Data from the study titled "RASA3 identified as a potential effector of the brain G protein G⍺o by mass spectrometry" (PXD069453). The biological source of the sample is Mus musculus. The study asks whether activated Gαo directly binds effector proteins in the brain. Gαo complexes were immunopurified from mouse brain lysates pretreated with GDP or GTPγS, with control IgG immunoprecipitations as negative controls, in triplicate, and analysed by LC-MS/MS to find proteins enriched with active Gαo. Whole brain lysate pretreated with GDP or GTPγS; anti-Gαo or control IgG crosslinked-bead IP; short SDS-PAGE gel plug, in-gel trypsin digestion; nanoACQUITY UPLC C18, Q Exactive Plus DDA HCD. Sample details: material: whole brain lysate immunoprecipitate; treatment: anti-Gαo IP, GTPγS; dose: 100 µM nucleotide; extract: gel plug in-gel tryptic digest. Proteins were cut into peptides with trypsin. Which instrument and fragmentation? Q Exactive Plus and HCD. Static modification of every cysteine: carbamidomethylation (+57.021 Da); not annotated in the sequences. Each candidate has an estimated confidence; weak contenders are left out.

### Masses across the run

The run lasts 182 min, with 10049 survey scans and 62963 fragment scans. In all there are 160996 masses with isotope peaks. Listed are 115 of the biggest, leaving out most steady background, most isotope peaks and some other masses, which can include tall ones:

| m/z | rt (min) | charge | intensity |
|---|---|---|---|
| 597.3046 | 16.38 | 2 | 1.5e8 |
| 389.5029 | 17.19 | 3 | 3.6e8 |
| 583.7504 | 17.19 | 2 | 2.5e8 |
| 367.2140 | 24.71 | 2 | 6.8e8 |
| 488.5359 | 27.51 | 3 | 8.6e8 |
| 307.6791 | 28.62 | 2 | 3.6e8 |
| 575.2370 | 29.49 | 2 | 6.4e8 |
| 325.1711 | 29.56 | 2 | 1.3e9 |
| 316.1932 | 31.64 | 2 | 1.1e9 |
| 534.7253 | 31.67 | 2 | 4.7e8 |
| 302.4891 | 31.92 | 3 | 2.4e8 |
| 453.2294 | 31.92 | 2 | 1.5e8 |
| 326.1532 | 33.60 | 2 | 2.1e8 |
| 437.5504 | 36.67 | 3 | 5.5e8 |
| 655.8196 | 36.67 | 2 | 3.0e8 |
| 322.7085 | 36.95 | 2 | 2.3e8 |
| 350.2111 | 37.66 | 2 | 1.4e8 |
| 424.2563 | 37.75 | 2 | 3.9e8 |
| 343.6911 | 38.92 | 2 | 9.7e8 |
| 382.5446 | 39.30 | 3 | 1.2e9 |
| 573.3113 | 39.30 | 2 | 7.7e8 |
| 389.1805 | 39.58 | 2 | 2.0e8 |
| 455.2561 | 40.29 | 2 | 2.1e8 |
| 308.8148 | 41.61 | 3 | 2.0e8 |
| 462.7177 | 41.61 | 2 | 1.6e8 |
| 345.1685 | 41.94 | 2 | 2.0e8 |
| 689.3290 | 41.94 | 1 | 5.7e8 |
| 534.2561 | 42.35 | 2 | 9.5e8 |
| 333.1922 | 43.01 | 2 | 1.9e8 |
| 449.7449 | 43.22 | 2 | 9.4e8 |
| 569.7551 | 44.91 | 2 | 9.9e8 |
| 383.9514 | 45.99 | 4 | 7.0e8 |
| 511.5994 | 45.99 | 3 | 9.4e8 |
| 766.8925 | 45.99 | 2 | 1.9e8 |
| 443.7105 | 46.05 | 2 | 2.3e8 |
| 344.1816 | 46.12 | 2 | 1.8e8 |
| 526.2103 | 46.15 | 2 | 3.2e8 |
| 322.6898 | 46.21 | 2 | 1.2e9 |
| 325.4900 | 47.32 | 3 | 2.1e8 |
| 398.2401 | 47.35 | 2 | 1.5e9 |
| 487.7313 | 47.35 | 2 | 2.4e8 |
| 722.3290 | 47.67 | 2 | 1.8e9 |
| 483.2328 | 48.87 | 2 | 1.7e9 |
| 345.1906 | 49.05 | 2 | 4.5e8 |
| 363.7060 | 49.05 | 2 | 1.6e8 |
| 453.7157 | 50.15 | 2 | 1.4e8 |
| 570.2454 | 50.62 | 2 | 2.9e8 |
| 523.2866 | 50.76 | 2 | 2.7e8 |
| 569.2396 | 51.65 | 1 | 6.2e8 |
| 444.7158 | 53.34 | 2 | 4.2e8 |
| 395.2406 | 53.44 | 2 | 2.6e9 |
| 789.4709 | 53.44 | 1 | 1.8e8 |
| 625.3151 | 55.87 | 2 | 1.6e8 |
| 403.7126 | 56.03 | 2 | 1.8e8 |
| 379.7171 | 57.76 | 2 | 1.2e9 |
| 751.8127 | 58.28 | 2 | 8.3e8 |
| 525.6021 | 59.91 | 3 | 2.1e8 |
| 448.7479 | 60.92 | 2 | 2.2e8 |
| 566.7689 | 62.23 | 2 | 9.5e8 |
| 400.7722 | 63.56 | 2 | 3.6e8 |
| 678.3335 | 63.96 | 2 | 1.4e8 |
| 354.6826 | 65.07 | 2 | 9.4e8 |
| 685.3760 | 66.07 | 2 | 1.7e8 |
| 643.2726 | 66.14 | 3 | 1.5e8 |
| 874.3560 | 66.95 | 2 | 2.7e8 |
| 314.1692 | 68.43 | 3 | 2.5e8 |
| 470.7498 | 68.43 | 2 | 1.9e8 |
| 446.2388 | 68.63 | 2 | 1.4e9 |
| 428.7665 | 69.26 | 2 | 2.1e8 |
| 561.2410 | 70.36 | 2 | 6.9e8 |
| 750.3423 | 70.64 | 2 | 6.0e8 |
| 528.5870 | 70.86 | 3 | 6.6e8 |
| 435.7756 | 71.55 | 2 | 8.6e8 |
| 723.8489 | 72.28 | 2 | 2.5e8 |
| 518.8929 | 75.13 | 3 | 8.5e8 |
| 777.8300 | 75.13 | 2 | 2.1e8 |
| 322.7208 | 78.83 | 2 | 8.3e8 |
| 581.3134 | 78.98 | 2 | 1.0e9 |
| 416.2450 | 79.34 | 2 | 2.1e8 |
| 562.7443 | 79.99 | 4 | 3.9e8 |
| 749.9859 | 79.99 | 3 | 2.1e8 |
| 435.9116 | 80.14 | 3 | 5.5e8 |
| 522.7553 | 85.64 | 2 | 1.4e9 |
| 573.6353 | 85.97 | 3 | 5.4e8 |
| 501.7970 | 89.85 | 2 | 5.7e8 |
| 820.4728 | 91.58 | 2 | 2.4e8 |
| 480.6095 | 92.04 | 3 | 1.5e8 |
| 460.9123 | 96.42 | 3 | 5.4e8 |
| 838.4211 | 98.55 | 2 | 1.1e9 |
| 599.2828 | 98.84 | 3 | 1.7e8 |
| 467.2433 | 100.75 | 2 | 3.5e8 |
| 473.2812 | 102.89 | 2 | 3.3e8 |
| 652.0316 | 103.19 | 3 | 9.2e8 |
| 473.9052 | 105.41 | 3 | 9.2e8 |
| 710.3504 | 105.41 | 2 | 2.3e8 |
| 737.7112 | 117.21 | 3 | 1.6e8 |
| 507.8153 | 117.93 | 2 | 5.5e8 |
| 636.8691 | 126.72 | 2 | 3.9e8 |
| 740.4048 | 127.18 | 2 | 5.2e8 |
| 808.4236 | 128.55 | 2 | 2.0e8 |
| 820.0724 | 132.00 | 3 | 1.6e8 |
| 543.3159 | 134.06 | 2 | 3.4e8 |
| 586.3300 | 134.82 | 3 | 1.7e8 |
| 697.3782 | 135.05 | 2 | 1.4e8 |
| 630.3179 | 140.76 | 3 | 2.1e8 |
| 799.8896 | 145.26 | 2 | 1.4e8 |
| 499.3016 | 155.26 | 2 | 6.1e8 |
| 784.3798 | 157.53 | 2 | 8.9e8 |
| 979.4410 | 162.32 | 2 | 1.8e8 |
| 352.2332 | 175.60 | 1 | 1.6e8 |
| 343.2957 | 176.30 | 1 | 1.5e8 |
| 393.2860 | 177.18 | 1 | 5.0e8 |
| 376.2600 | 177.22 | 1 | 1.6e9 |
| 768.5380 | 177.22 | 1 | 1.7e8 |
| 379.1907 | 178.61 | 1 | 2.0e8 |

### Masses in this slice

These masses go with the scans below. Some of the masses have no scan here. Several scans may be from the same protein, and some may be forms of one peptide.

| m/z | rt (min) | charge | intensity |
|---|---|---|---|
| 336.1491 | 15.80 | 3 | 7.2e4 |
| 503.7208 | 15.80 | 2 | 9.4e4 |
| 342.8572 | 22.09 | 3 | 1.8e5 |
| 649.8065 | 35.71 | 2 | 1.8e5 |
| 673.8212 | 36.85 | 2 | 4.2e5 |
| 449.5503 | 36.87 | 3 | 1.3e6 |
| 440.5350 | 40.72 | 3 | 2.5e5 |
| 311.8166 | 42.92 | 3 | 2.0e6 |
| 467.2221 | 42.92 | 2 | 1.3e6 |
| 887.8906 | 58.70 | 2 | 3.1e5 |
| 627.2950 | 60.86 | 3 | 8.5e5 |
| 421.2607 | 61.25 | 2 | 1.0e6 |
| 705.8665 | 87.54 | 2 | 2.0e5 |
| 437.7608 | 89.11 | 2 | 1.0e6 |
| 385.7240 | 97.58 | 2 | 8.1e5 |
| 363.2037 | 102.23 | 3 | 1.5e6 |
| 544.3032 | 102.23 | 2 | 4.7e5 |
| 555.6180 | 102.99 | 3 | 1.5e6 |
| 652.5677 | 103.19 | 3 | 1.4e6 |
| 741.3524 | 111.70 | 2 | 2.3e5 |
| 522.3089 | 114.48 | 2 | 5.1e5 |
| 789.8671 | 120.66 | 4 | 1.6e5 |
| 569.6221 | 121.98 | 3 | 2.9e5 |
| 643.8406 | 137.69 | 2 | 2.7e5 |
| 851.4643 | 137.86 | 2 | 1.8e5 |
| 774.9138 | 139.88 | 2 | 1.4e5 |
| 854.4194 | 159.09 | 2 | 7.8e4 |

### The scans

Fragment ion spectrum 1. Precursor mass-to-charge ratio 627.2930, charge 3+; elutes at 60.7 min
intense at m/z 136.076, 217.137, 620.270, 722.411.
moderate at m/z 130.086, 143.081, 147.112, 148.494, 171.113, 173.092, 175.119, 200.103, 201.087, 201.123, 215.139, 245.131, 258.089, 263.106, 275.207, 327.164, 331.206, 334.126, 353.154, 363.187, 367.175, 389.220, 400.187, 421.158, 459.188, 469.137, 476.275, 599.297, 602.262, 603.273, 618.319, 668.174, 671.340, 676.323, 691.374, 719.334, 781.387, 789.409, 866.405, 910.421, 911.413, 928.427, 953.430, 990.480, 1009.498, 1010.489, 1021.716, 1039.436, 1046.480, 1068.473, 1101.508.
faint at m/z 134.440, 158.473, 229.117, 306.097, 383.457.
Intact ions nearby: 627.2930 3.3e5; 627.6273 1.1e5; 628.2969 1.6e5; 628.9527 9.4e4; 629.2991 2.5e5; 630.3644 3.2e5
Assignments: y1-NH3 = 130.086, b2 = 143.081, y1 = 147.112, y3-H2O^2 = 173.092, y3 = 363.187, b4 = 400.187, y5-H2O = 602.262, y10^2 = 603.273, y5 = 620.270, y6 = 719.334, y7 = 866.405, b8-NH3 = 910.421, y8 = 953.430, y9 = 1068.473
Peptide call: AAQEFKHDSFVPCSEK (confident)

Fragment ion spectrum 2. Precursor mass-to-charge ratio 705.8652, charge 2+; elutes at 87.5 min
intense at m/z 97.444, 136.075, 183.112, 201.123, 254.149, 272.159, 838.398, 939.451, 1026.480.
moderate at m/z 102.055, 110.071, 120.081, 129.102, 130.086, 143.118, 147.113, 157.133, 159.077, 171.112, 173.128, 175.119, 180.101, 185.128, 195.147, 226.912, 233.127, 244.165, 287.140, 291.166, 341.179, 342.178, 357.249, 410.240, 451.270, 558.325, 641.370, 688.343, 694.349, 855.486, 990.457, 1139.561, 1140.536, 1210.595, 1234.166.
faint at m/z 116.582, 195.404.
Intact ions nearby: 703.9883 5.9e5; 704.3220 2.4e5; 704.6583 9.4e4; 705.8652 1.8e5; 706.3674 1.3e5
Assignments: imm. E = 102.055, imm. Y = 136.075, int(AL-CO) = 157.133, int(SA) = 159.077, a2 = 173.128, y1 = 175.119, b2-H2O = 183.112, int(AL) = 185.128, b2 = 201.123, a3 = 244.165, b3-H2O = 254.149, b3 = 272.159, y3 = 451.270, y5 = 694.349, y7 = 838.398, y8 = 939.451, y9 = 1026.480, y10 = 1139.561, y11 = 1210.595
Peptide call: LSALSTGSNEYLR (confident)

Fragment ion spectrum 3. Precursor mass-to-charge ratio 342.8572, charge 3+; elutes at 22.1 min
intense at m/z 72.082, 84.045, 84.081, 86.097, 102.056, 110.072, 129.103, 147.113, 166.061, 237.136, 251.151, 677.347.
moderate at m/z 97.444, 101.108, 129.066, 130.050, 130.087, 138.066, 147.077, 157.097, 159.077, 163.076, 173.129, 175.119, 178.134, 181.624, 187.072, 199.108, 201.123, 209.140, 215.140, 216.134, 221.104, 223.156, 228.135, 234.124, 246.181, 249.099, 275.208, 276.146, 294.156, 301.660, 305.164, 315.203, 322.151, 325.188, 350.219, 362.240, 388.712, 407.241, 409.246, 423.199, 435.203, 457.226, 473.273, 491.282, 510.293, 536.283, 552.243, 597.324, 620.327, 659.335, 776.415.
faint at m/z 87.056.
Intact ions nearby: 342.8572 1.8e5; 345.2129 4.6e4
Assignments: imm. V = 72.082, imm. E-H2O = 84.045, imm. K-NH3 = 84.081, imm. L/I = 86.097, imm. K = 101.108, imm. E = 102.056, imm. H = 110.072, y1-H2O = 129.103, y1-NH3 = 130.087, y1 = 147.113, int(VG) = 157.097, int(GE-CO) = 159.077, y3^2 = 181.624, int(GE) = 187.072, int(HV-CO) = 209.140, int(SK) = 216.134, a2 = 223.156, int(HV) = 237.136, b2 = 251.151, y2 = 275.208, int(HVG) = 294.156, y5-H2O^2 = 301.660, y8^3 = 305.164, b3 = 350.219, y3 = 362.240, y7^2 = 388.712, b4 = 407.241, int(HVGE) = 423.199, y4-H2O = 473.273, y4 = 491.282, b5 = 536.283, y5 = 620.327, y6-H2O = 659.335, y6 = 677.347, y7 = 776.415
Peptide call: LHVGEESKK (confident)

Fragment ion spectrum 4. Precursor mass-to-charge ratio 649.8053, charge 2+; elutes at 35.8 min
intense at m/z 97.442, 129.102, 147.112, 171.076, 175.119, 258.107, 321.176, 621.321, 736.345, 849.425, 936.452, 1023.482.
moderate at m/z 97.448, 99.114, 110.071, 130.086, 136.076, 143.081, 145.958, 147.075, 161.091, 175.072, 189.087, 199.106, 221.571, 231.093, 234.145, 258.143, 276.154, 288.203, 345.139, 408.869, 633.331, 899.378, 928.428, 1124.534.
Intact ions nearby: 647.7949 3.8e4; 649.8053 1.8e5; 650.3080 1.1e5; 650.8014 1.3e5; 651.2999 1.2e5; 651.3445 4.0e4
Assignments: y1-H2O = 129.102, y1-NH3 = 130.086, a2 = 147.075, y1 = 147.112, int(ST-CO) = 161.091, int(ST-H2O) = 171.076, b2 = 175.072, int(ST) = 189.087, y2 = 234.145, b3-H2O = 258.107, y3 = 321.176, b4-H2O = 345.139, y6 = 621.321, y7 = 736.345, y8 = 849.425, y9 = 936.452, y10 = 1023.482, y11 = 1124.534
Peptide call: SSTSSIDSNVSSK (confident)

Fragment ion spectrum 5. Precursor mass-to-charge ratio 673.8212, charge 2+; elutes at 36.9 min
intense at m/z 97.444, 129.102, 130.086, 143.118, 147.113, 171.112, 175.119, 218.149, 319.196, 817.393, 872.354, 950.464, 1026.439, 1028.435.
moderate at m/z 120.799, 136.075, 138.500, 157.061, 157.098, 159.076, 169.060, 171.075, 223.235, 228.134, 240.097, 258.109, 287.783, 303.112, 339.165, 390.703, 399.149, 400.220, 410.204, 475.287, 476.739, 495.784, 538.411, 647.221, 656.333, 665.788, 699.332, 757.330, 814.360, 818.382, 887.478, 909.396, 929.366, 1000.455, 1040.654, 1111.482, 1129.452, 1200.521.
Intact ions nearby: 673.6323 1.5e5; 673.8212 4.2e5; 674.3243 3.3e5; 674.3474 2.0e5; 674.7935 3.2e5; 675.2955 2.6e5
Assignments: y1-H2O = 129.102, y1-NH3 = 130.086, y1 = 147.113, y2 = 218.149, y3 = 319.196, y5 = 475.287, b6 = 757.330, b7 = 872.354, b8 = 929.366, b9 = 1028.435, b10-H2O = 1111.482, b11 = 1200.521
Peptide call: LPCRDDDGVTAK (confident)

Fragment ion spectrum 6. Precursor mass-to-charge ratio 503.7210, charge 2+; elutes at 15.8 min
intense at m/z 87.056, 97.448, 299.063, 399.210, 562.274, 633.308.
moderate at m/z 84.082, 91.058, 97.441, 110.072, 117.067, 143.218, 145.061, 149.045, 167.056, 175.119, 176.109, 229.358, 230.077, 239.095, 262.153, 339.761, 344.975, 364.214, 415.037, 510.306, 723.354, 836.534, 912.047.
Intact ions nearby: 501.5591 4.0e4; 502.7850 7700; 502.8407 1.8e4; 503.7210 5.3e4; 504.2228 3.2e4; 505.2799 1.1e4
Assignments: imm. N = 87.056, imm. H = 110.072, a2 = 117.067, b2 = 145.061, y1 = 175.119, y2 = 262.153, y3 = 399.210, y4 = 562.274, y5 = 633.308
Peptide call: GSNDAYHSR (confident)

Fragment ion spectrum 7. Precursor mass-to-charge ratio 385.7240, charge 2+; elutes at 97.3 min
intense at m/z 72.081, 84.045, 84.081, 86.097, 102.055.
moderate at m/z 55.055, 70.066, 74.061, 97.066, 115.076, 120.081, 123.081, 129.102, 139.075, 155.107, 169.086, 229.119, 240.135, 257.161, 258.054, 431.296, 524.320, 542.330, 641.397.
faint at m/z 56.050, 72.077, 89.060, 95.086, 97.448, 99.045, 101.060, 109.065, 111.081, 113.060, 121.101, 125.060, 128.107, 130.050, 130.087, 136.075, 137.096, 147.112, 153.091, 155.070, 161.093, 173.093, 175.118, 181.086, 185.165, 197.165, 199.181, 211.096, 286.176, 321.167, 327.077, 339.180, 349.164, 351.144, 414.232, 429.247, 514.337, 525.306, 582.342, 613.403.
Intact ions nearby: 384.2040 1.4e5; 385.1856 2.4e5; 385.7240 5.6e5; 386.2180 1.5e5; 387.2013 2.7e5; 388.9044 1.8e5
Assignments: imm. P = 70.066, imm. V = 72.081, imm. E-H2O = 84.045, imm. K-NH3 = 84.081, imm. L/I = 86.097, imm. E = 102.055, y1-H2O = 129.102, y1-NH3 = 130.087, y1 = 147.112, b2 = 229.119, y4 = 429.247, y5-NH3 = 525.306, y5 = 542.330
Peptide call: VELANPK (likely)

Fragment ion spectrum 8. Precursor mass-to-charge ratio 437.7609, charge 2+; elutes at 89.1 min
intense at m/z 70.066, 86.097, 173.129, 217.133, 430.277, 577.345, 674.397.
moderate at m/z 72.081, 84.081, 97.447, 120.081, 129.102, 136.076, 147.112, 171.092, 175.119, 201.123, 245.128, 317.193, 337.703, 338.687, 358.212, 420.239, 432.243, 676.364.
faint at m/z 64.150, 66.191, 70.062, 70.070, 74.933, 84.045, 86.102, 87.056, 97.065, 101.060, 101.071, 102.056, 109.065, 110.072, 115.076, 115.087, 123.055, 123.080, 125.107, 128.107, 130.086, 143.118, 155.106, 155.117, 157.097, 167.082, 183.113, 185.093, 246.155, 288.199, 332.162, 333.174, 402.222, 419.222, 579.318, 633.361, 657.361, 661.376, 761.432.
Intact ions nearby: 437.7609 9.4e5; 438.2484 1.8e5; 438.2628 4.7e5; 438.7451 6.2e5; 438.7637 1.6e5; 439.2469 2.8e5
Assignments: imm. P = 70.066, imm. L/I = 86.097, imm. F = 120.081, int(SP-CO) = 157.097, int(SP-H2O) = 167.082, a2 = 173.129, y1 = 175.119, b2-H2O = 183.113, int(SP) = 185.093, b2 = 201.123, int(PF-CO) = 217.133, int(PF) = 245.128, y2 = 246.155, y3 = 317.193, int(SPF) = 332.162, y6^2 = 337.703, int(PFL) = 358.212, y4 = 430.277, y5 = 577.345, y6 = 674.397, y7 = 761.432
Peptide call: LSPFLAAR (confident)

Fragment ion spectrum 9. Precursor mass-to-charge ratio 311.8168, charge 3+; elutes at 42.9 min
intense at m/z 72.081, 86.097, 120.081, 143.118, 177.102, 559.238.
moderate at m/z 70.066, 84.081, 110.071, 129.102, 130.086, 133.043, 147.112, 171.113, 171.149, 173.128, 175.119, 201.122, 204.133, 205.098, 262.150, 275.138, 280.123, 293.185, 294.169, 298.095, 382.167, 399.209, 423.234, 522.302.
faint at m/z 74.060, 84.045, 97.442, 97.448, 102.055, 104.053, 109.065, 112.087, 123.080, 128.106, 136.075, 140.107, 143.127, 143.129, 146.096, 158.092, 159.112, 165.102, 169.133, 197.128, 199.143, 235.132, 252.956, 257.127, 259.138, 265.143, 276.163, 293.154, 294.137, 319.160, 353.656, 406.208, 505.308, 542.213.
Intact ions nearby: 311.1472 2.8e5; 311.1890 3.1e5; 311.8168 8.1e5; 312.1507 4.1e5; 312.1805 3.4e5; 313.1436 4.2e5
Assignments: imm. L/I = 86.097, imm. H = 110.071, imm. R-NH3 = 112.087, imm. F = 120.081, imm. C(cam) = 133.043, a2 = 143.118, y1-NH3 = 158.092, b2 = 171.113, y1 = 175.119, int(GF-CO) = 177.102, int(GF) = 205.098, y2 = 262.150, y4^2 = 280.123, int(CH) = 298.095, y5^2 = 353.656, y6^2 = 382.167, y3 = 399.209, y4-NH3 = 542.213, y4 = 559.238
Peptide call: GLGFCHSR (confident)

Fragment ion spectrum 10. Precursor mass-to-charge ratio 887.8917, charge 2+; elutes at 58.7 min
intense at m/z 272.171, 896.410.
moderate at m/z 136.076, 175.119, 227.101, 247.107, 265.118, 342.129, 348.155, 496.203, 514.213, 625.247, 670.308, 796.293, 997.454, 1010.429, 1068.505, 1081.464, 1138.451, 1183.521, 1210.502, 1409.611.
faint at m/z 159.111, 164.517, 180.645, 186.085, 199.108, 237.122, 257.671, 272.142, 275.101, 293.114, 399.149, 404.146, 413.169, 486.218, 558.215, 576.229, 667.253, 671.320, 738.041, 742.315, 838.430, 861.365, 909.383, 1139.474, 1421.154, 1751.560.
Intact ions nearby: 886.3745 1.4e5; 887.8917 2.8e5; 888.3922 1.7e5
Assignments: imm. Y = 136.076, y1 = 175.119, int(TP) = 199.108, int(PE) = 227.101, a2 = 237.122, b2-H2O = 247.107, b2 = 265.118, y2 = 272.171, int(PED) = 342.129, b3-H2O = 348.155, int(PGED) = 399.149, int(PEDA) = 413.169, int(PGEDP) = 496.203, int(PEDAT) = 514.213, int(PEPGED) = 625.247, y6 = 670.308, b8-H2O = 861.365, y8 = 896.410, y9 = 997.454, y11 = 1183.521, y13 = 1409.611
Peptide call: YTTPEDATPEPGEDPR (confident)

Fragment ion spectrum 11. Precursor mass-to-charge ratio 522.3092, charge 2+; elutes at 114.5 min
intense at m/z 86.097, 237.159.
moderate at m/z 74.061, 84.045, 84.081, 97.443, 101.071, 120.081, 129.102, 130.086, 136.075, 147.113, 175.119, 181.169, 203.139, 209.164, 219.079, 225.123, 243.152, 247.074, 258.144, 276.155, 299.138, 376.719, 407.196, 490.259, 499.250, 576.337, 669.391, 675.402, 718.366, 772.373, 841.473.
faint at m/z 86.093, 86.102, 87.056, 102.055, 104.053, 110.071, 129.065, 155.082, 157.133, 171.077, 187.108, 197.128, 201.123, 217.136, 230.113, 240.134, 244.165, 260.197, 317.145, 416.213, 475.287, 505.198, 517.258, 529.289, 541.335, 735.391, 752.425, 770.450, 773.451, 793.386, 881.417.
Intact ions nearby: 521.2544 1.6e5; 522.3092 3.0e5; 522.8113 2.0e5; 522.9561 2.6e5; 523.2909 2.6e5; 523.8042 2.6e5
Assignments: no ion series assigned
Peptide call: unassigned

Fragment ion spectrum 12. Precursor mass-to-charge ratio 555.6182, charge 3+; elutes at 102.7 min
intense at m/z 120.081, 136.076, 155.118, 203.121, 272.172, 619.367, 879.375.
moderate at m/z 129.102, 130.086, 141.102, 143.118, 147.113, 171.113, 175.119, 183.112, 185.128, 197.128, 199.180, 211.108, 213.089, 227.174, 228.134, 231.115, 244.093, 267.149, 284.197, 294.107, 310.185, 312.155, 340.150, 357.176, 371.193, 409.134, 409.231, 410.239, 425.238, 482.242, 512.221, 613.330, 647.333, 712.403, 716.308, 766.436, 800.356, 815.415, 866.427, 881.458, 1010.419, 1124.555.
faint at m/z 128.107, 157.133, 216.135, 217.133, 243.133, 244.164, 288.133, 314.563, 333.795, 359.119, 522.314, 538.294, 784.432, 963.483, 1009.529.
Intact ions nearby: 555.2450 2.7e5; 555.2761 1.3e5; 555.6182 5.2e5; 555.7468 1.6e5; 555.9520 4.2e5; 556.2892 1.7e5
Assignments: imm. F = 120.081, y1 = 175.119, b2-NH3 = 211.108, b2 = 228.134, y2 = 272.172, y5^2 = 310.185, b3-NH3 = 340.150, b3 = 357.176, int(DQD) = 359.119, y3 = 409.231, y4 = 522.314, y5 = 619.367, y6 = 766.436, y7 = 881.458, y8 = 1009.529, y9 = 1124.555
Peptide call: LNELADQDFPLHPR (confident)

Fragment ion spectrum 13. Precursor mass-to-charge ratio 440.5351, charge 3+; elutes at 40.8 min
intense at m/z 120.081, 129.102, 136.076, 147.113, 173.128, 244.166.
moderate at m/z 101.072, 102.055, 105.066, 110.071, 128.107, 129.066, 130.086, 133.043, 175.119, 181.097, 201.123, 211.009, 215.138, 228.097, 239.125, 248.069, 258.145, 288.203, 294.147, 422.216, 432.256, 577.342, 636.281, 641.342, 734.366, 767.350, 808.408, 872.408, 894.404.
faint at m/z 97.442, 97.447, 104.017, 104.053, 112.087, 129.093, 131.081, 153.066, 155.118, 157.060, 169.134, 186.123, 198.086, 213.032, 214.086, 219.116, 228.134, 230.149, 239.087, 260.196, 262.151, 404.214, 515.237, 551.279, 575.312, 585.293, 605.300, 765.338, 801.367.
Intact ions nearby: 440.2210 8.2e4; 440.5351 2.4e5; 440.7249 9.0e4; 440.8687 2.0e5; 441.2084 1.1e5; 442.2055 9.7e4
Assignments: imm. M = 104.053, imm. H = 110.071, y1-H2O = 129.102, y1-NH3 = 130.086, imm. C(cam) = 133.043, y1 = 147.113, a2 = 173.128, b2 = 201.123, y2-CH4SO = 230.149, y2 = 294.147, y5-CH4SO = 577.342, y5 = 641.342, y6 = 801.367, y7-CH4SO = 808.408, y7 = 872.408
Peptide call: TVSCACPHLM(ox)K (confident)

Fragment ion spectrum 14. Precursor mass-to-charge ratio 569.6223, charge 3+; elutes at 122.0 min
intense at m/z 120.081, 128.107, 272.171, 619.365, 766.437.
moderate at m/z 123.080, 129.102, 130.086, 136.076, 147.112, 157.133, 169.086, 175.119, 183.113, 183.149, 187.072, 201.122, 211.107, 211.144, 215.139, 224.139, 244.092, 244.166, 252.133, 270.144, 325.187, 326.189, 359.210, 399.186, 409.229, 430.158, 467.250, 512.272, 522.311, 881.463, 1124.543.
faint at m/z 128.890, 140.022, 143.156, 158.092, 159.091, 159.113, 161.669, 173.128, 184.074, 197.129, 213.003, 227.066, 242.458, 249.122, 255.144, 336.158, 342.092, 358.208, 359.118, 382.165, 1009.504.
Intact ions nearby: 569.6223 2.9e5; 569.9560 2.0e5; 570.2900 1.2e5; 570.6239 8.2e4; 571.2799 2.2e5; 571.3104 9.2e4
Relative to scan 12, the neutral mass is about 42.01 Da heavier. Recurring here: scan 12's y1, y2, y3, y4, y5, y6, y7 and y9. Shifted by that mass: scan 12's b2 to 270.144, b3 to 399.186.
Assignments: imm. F = 120.081, a1 = 128.107, y1-NH3 = 158.092, y1 = 175.119, int(PL-CO) = 183.149, int(AD) = 187.072, int(PL) = 211.144, int(NE) = 244.092, b2-H2O = 252.133, y2-NH3 = 255.144, b2 = 270.144, y2 = 272.171, int(DQD) = 359.118, b3-NH3 = 382.165, b3 = 399.186, y3 = 409.229, int(ADQD) = 430.158, b4 = 512.272, y4 = 522.311, y5 = 619.365, y6 = 766.437, y7 = 881.463, y9 = 1124.543
Peptide call: (ac)-LNELADQDFPLHPR (probable)

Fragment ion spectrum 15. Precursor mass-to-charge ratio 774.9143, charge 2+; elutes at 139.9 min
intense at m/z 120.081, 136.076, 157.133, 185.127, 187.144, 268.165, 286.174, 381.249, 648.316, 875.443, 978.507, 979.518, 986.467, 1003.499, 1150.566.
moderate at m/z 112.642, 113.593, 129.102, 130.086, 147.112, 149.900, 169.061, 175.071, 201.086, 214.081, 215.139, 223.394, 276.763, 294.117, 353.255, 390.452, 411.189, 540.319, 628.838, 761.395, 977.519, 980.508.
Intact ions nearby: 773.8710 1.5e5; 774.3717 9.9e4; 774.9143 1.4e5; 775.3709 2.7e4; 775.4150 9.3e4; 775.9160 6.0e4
Assignments: imm. F = 120.081, y1-H2O = 129.102, y1-NH3 = 130.086, y1 = 147.112, a2 = 157.133, b2 = 185.127, int(LT-CO) = 187.144, int(LT) = 215.139, b3-H2O = 268.165, b3 = 286.174, b4-H2O = 381.249, y5 = 648.316, y6 = 761.395, y7 = 875.443, y8-NH3 = 986.467, y8 = 1003.499, y9 = 1150.566
Peptide call: ALTLFQNINNCLK (confident)

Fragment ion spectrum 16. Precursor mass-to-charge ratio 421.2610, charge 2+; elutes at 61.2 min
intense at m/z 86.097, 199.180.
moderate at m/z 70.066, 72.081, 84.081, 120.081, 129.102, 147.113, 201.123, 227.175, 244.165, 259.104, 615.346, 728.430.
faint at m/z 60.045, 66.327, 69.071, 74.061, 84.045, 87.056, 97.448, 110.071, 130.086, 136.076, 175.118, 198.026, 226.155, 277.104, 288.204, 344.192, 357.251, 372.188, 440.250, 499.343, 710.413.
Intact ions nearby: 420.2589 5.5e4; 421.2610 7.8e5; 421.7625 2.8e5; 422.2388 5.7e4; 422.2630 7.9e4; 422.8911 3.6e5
Assignments: imm. S = 60.045, imm. P = 70.066, imm. K-NH3 = 84.081, imm. L/I = 86.097, imm. N = 87.056, y1-H2O = 129.102, y1-NH3 = 130.086, y1 = 147.113, a2 = 199.180, int(LS) = 201.123, y2-H2O = 226.155, b2 = 227.175, y2 = 244.165, int(SGN) = 259.104, y3 = 357.251, int(LSGN) = 372.188, y6 = 615.346, y7-H2O = 710.413, y7 = 728.430
Peptide call: ILSGNLPK (confident)

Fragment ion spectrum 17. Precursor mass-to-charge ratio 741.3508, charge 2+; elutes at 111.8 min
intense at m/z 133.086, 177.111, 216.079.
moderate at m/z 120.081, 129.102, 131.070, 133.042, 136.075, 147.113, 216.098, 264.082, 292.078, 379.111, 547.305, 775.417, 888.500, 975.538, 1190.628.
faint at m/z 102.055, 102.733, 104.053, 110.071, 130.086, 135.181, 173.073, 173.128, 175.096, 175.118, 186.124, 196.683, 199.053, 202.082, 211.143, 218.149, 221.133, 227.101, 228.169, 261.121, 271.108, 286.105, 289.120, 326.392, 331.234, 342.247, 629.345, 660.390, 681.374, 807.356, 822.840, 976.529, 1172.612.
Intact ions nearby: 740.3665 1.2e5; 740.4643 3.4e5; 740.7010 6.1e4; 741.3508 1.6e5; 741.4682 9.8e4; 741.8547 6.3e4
Assignments: imm. E = 102.055, imm. M = 104.053, y1-H2O = 129.102, y1-NH3 = 130.086, a1 = 133.042, y1 = 147.113, y2 = 218.149, a2 = 264.082, b2 = 292.078, y3 = 331.234, b3 = 379.111, y5 = 547.305, y6 = 660.390, y7 = 775.417, y8 = 888.500, y9 = 975.538, y11-H2O = 1172.612, y11 = 1190.628
Peptide call: CMSQSLDLSELAK (confident)

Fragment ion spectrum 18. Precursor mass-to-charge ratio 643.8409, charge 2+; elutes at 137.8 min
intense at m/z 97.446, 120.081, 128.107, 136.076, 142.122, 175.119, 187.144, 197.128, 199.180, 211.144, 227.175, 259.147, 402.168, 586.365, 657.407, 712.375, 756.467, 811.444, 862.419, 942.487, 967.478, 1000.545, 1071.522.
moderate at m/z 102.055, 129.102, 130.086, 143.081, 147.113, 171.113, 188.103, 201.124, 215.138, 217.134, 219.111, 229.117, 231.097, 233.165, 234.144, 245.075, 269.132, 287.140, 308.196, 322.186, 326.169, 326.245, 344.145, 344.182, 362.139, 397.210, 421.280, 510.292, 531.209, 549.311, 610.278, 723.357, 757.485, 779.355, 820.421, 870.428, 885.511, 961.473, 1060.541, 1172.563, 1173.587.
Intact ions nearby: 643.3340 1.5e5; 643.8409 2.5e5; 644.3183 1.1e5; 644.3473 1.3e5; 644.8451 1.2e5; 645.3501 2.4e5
Assignments: imm. E = 102.055, y1 = 175.119, a2 = 259.147, b2-H2O = 269.132, b2 = 287.140, int(DEV) = 344.145, b3 = 402.168, b4 = 531.209, y6 = 586.365, y7 = 657.407, y8 = 756.467, y9 = 885.511, y10 = 1000.545
Peptide call: (+26)-LM(ox)DEVAGIVAAR (probable)
Likely also present: ITEMVYNIFR [z=2] - b2 = 215.138, y2 = 322.186, b3 = 344.182, y4 = 549.311, y5 = 712.375, y6 = 811.444, y7 = 942.487, y8 = 1071.522

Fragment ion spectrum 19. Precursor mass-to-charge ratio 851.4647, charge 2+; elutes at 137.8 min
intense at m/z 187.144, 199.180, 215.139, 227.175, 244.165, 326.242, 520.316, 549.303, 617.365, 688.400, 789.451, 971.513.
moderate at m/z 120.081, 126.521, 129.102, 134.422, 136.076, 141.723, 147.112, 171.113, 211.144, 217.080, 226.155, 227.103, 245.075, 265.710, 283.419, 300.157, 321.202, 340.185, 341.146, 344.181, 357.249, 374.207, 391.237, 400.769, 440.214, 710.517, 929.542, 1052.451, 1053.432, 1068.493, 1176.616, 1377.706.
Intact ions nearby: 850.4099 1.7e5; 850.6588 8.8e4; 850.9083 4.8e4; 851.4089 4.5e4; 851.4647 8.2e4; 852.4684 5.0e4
Assignments: y1-H2O = 129.102, imm. Y = 136.076, y1 = 147.112, int(VA) = 171.113, a2 = 199.180, int(LP) = 211.144, int(ES) = 217.080, y2-H2O = 226.155, b2 = 227.175, y2 = 244.165, int(VAE) = 300.157, b3 = 326.242, y3 = 357.249, int(PYL) = 374.207, y4 = 520.316, y5 = 617.365, y6 = 688.400, y9 = 929.542, y11 = 1176.616
Peptide call: LLVAESCGALAPYLPK (confident)

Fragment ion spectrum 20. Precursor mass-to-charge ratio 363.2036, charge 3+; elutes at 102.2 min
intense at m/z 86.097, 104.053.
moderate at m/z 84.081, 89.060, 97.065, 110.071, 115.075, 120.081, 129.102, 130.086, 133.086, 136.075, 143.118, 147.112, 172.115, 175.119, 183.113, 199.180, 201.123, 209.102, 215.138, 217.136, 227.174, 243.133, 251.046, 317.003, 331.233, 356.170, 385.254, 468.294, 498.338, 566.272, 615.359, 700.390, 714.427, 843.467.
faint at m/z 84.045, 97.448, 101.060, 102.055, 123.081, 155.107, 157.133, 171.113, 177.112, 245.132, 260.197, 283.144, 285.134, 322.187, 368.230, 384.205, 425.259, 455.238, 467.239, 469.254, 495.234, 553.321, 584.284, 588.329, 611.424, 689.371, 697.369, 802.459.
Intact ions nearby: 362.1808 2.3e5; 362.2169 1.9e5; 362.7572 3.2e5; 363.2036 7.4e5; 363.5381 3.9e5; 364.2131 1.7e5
Assignments: imm. E-H2O = 84.045, imm. K-NH3 = 84.081, imm. L/I = 86.097, imm. E = 102.055, imm. M = 104.053, imm. H = 110.071, imm. F = 120.081, y1-H2O = 129.102, y1-NH3 = 130.086, y1 = 147.112, int(HA) = 209.102, int(LE-CO) = 215.138, a2 = 217.136, int(LE) = 243.133, b2 = 245.132, y2 = 260.197, int(FH) = 285.134, int(HAI) = 322.187, y3 = 331.233, int(FHA) = 356.170, int(VFH) = 384.205, int(VFHA) = 455.238, y4 = 468.294, int(FHAI) = 469.254, y5 = 615.359, y6 = 714.427, y7 = 843.467
Peptide call: MLEVFHAIK (confident)

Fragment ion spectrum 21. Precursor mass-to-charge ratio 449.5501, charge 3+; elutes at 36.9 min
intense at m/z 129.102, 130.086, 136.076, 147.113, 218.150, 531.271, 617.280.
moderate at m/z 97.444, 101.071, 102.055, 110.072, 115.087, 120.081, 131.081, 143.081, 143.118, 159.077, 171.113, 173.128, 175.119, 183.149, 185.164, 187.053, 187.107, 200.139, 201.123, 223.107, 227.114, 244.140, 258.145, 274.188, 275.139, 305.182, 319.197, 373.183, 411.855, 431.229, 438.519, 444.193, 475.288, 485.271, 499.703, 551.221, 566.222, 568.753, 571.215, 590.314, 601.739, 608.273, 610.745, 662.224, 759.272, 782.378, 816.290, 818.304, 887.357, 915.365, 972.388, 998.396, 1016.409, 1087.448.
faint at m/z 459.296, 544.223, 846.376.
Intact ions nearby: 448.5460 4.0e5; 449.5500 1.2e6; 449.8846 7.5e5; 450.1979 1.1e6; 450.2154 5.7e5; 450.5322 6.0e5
The same neutral mass as scan 5, at another charge and at about the same time. The peaks in common include scan 5's y1, y2, y3 and y5.
Assignments: y1-H2O = 129.102, y1-NH3 = 130.086, y1 = 147.113, a2 = 183.149, y2-H2O = 200.139, y2-NH3 = 201.123, y2 = 218.150, int(GVT) = 258.145, y3 = 319.197, y11^3 = 411.855, y5 = 475.288, y10^2 = 568.753, y6 = 590.314, y11-H2O^2 = 608.273, y11^2 = 617.280, int(PCRDDD) = 759.272
Peptide call: LPCRDDDGVTAK (confident)

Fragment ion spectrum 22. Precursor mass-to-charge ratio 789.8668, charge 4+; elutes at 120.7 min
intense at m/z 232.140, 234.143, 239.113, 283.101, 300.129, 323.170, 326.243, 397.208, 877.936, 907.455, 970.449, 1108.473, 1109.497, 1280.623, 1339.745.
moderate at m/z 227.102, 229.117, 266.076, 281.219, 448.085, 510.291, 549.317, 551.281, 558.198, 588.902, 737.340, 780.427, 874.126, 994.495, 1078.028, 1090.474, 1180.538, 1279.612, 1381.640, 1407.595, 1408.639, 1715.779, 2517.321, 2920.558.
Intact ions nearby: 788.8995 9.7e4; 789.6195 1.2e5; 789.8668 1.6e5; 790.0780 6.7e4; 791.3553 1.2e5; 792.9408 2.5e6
Assignments: no ion series assigned
Peptide call: unknown

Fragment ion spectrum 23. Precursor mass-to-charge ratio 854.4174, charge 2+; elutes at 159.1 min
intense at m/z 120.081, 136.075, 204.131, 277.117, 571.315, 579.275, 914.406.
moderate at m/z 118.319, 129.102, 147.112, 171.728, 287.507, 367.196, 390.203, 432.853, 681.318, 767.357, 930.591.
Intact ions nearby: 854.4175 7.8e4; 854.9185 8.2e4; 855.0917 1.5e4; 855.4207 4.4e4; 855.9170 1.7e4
Assignments: imm. F = 120.081, y1-H2O = 129.102, imm. Y = 136.075, y1 = 147.112, y2 = 204.131, b2 = 277.117, y3 = 367.196, b3 = 390.203, y5 = 579.275, b5 = 681.318, y7 = 767.357
Peptide call: FELYQLFSTPDYGK (confident)

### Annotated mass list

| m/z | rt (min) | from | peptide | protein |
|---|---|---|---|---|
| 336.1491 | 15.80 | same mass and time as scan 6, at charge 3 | GSNDAYHSR | Cst3 |
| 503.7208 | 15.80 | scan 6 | GSNDAYHSR | Cst3 |
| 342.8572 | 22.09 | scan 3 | LHVGEESKK | Pip4k2b |
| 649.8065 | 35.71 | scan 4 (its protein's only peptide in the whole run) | SSTSSIDSNVSSK | Nav3 (rests on one peptide) |
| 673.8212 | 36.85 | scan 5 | LPCRDDDGVTAK | Git1 |
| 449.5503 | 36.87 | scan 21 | LPCRDDDGVTAK | Git1 |
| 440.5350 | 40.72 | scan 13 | TVSCACPHLM(ox)K | Lrp1 |
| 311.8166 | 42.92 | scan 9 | GLGFCHSR | Cdk5 |
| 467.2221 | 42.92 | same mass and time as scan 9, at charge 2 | GLGFCHSR | Cdk5 |
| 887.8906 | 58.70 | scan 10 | YTTPEDATPEPGEDPR | Gnas |
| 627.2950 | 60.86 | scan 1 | AAQEFKHDSFVPCSEK | Git1 |
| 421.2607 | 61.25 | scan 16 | ILSGNLPK | Vps53 |
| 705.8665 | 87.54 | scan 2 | LSALSTGSNEYLR | Map3k5 |
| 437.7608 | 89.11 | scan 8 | LSPFLAAR | Tbc1d24 |
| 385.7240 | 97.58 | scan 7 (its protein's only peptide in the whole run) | VELANPK (uncertain) | Dhrs9, if the peptide is right (rests on one peptide) |
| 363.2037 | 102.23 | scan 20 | MLEVFHAIK | Copb1 |
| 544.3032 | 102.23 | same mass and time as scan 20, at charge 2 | MLEVFHAIK | Copb1 |
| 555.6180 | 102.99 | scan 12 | LNELADQDFPLHPR | Trim2 |
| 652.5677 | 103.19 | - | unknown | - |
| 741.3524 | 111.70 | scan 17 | CMSQSLDLSELAK | Git1 |
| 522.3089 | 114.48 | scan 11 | unknown | - |
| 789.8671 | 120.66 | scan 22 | unknown | - |
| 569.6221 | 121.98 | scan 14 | (ac)-LNELADQDFPLHPR | Trim2 |
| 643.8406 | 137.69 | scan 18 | (+26)-LM(ox)DEVAGIVAAR | Acot7 |
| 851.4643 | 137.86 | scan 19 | LLVAESCGALAPYLPK | Relch |
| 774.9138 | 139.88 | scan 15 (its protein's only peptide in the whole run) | ALTLFQNINNCLK | Armc10 (rests on one peptide) |
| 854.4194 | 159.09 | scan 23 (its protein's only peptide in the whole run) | FELYQLFSTPDYGK | Ubr2 (rests on one peptide) |

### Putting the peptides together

- Scans 1, 5, 17 and 21: 3 peptides of ARF GTPase-activating protein GIT1 (Git1, Q68FF6). These scans cover residues 120-131, 259-271 and 671-686 of its 770 residues.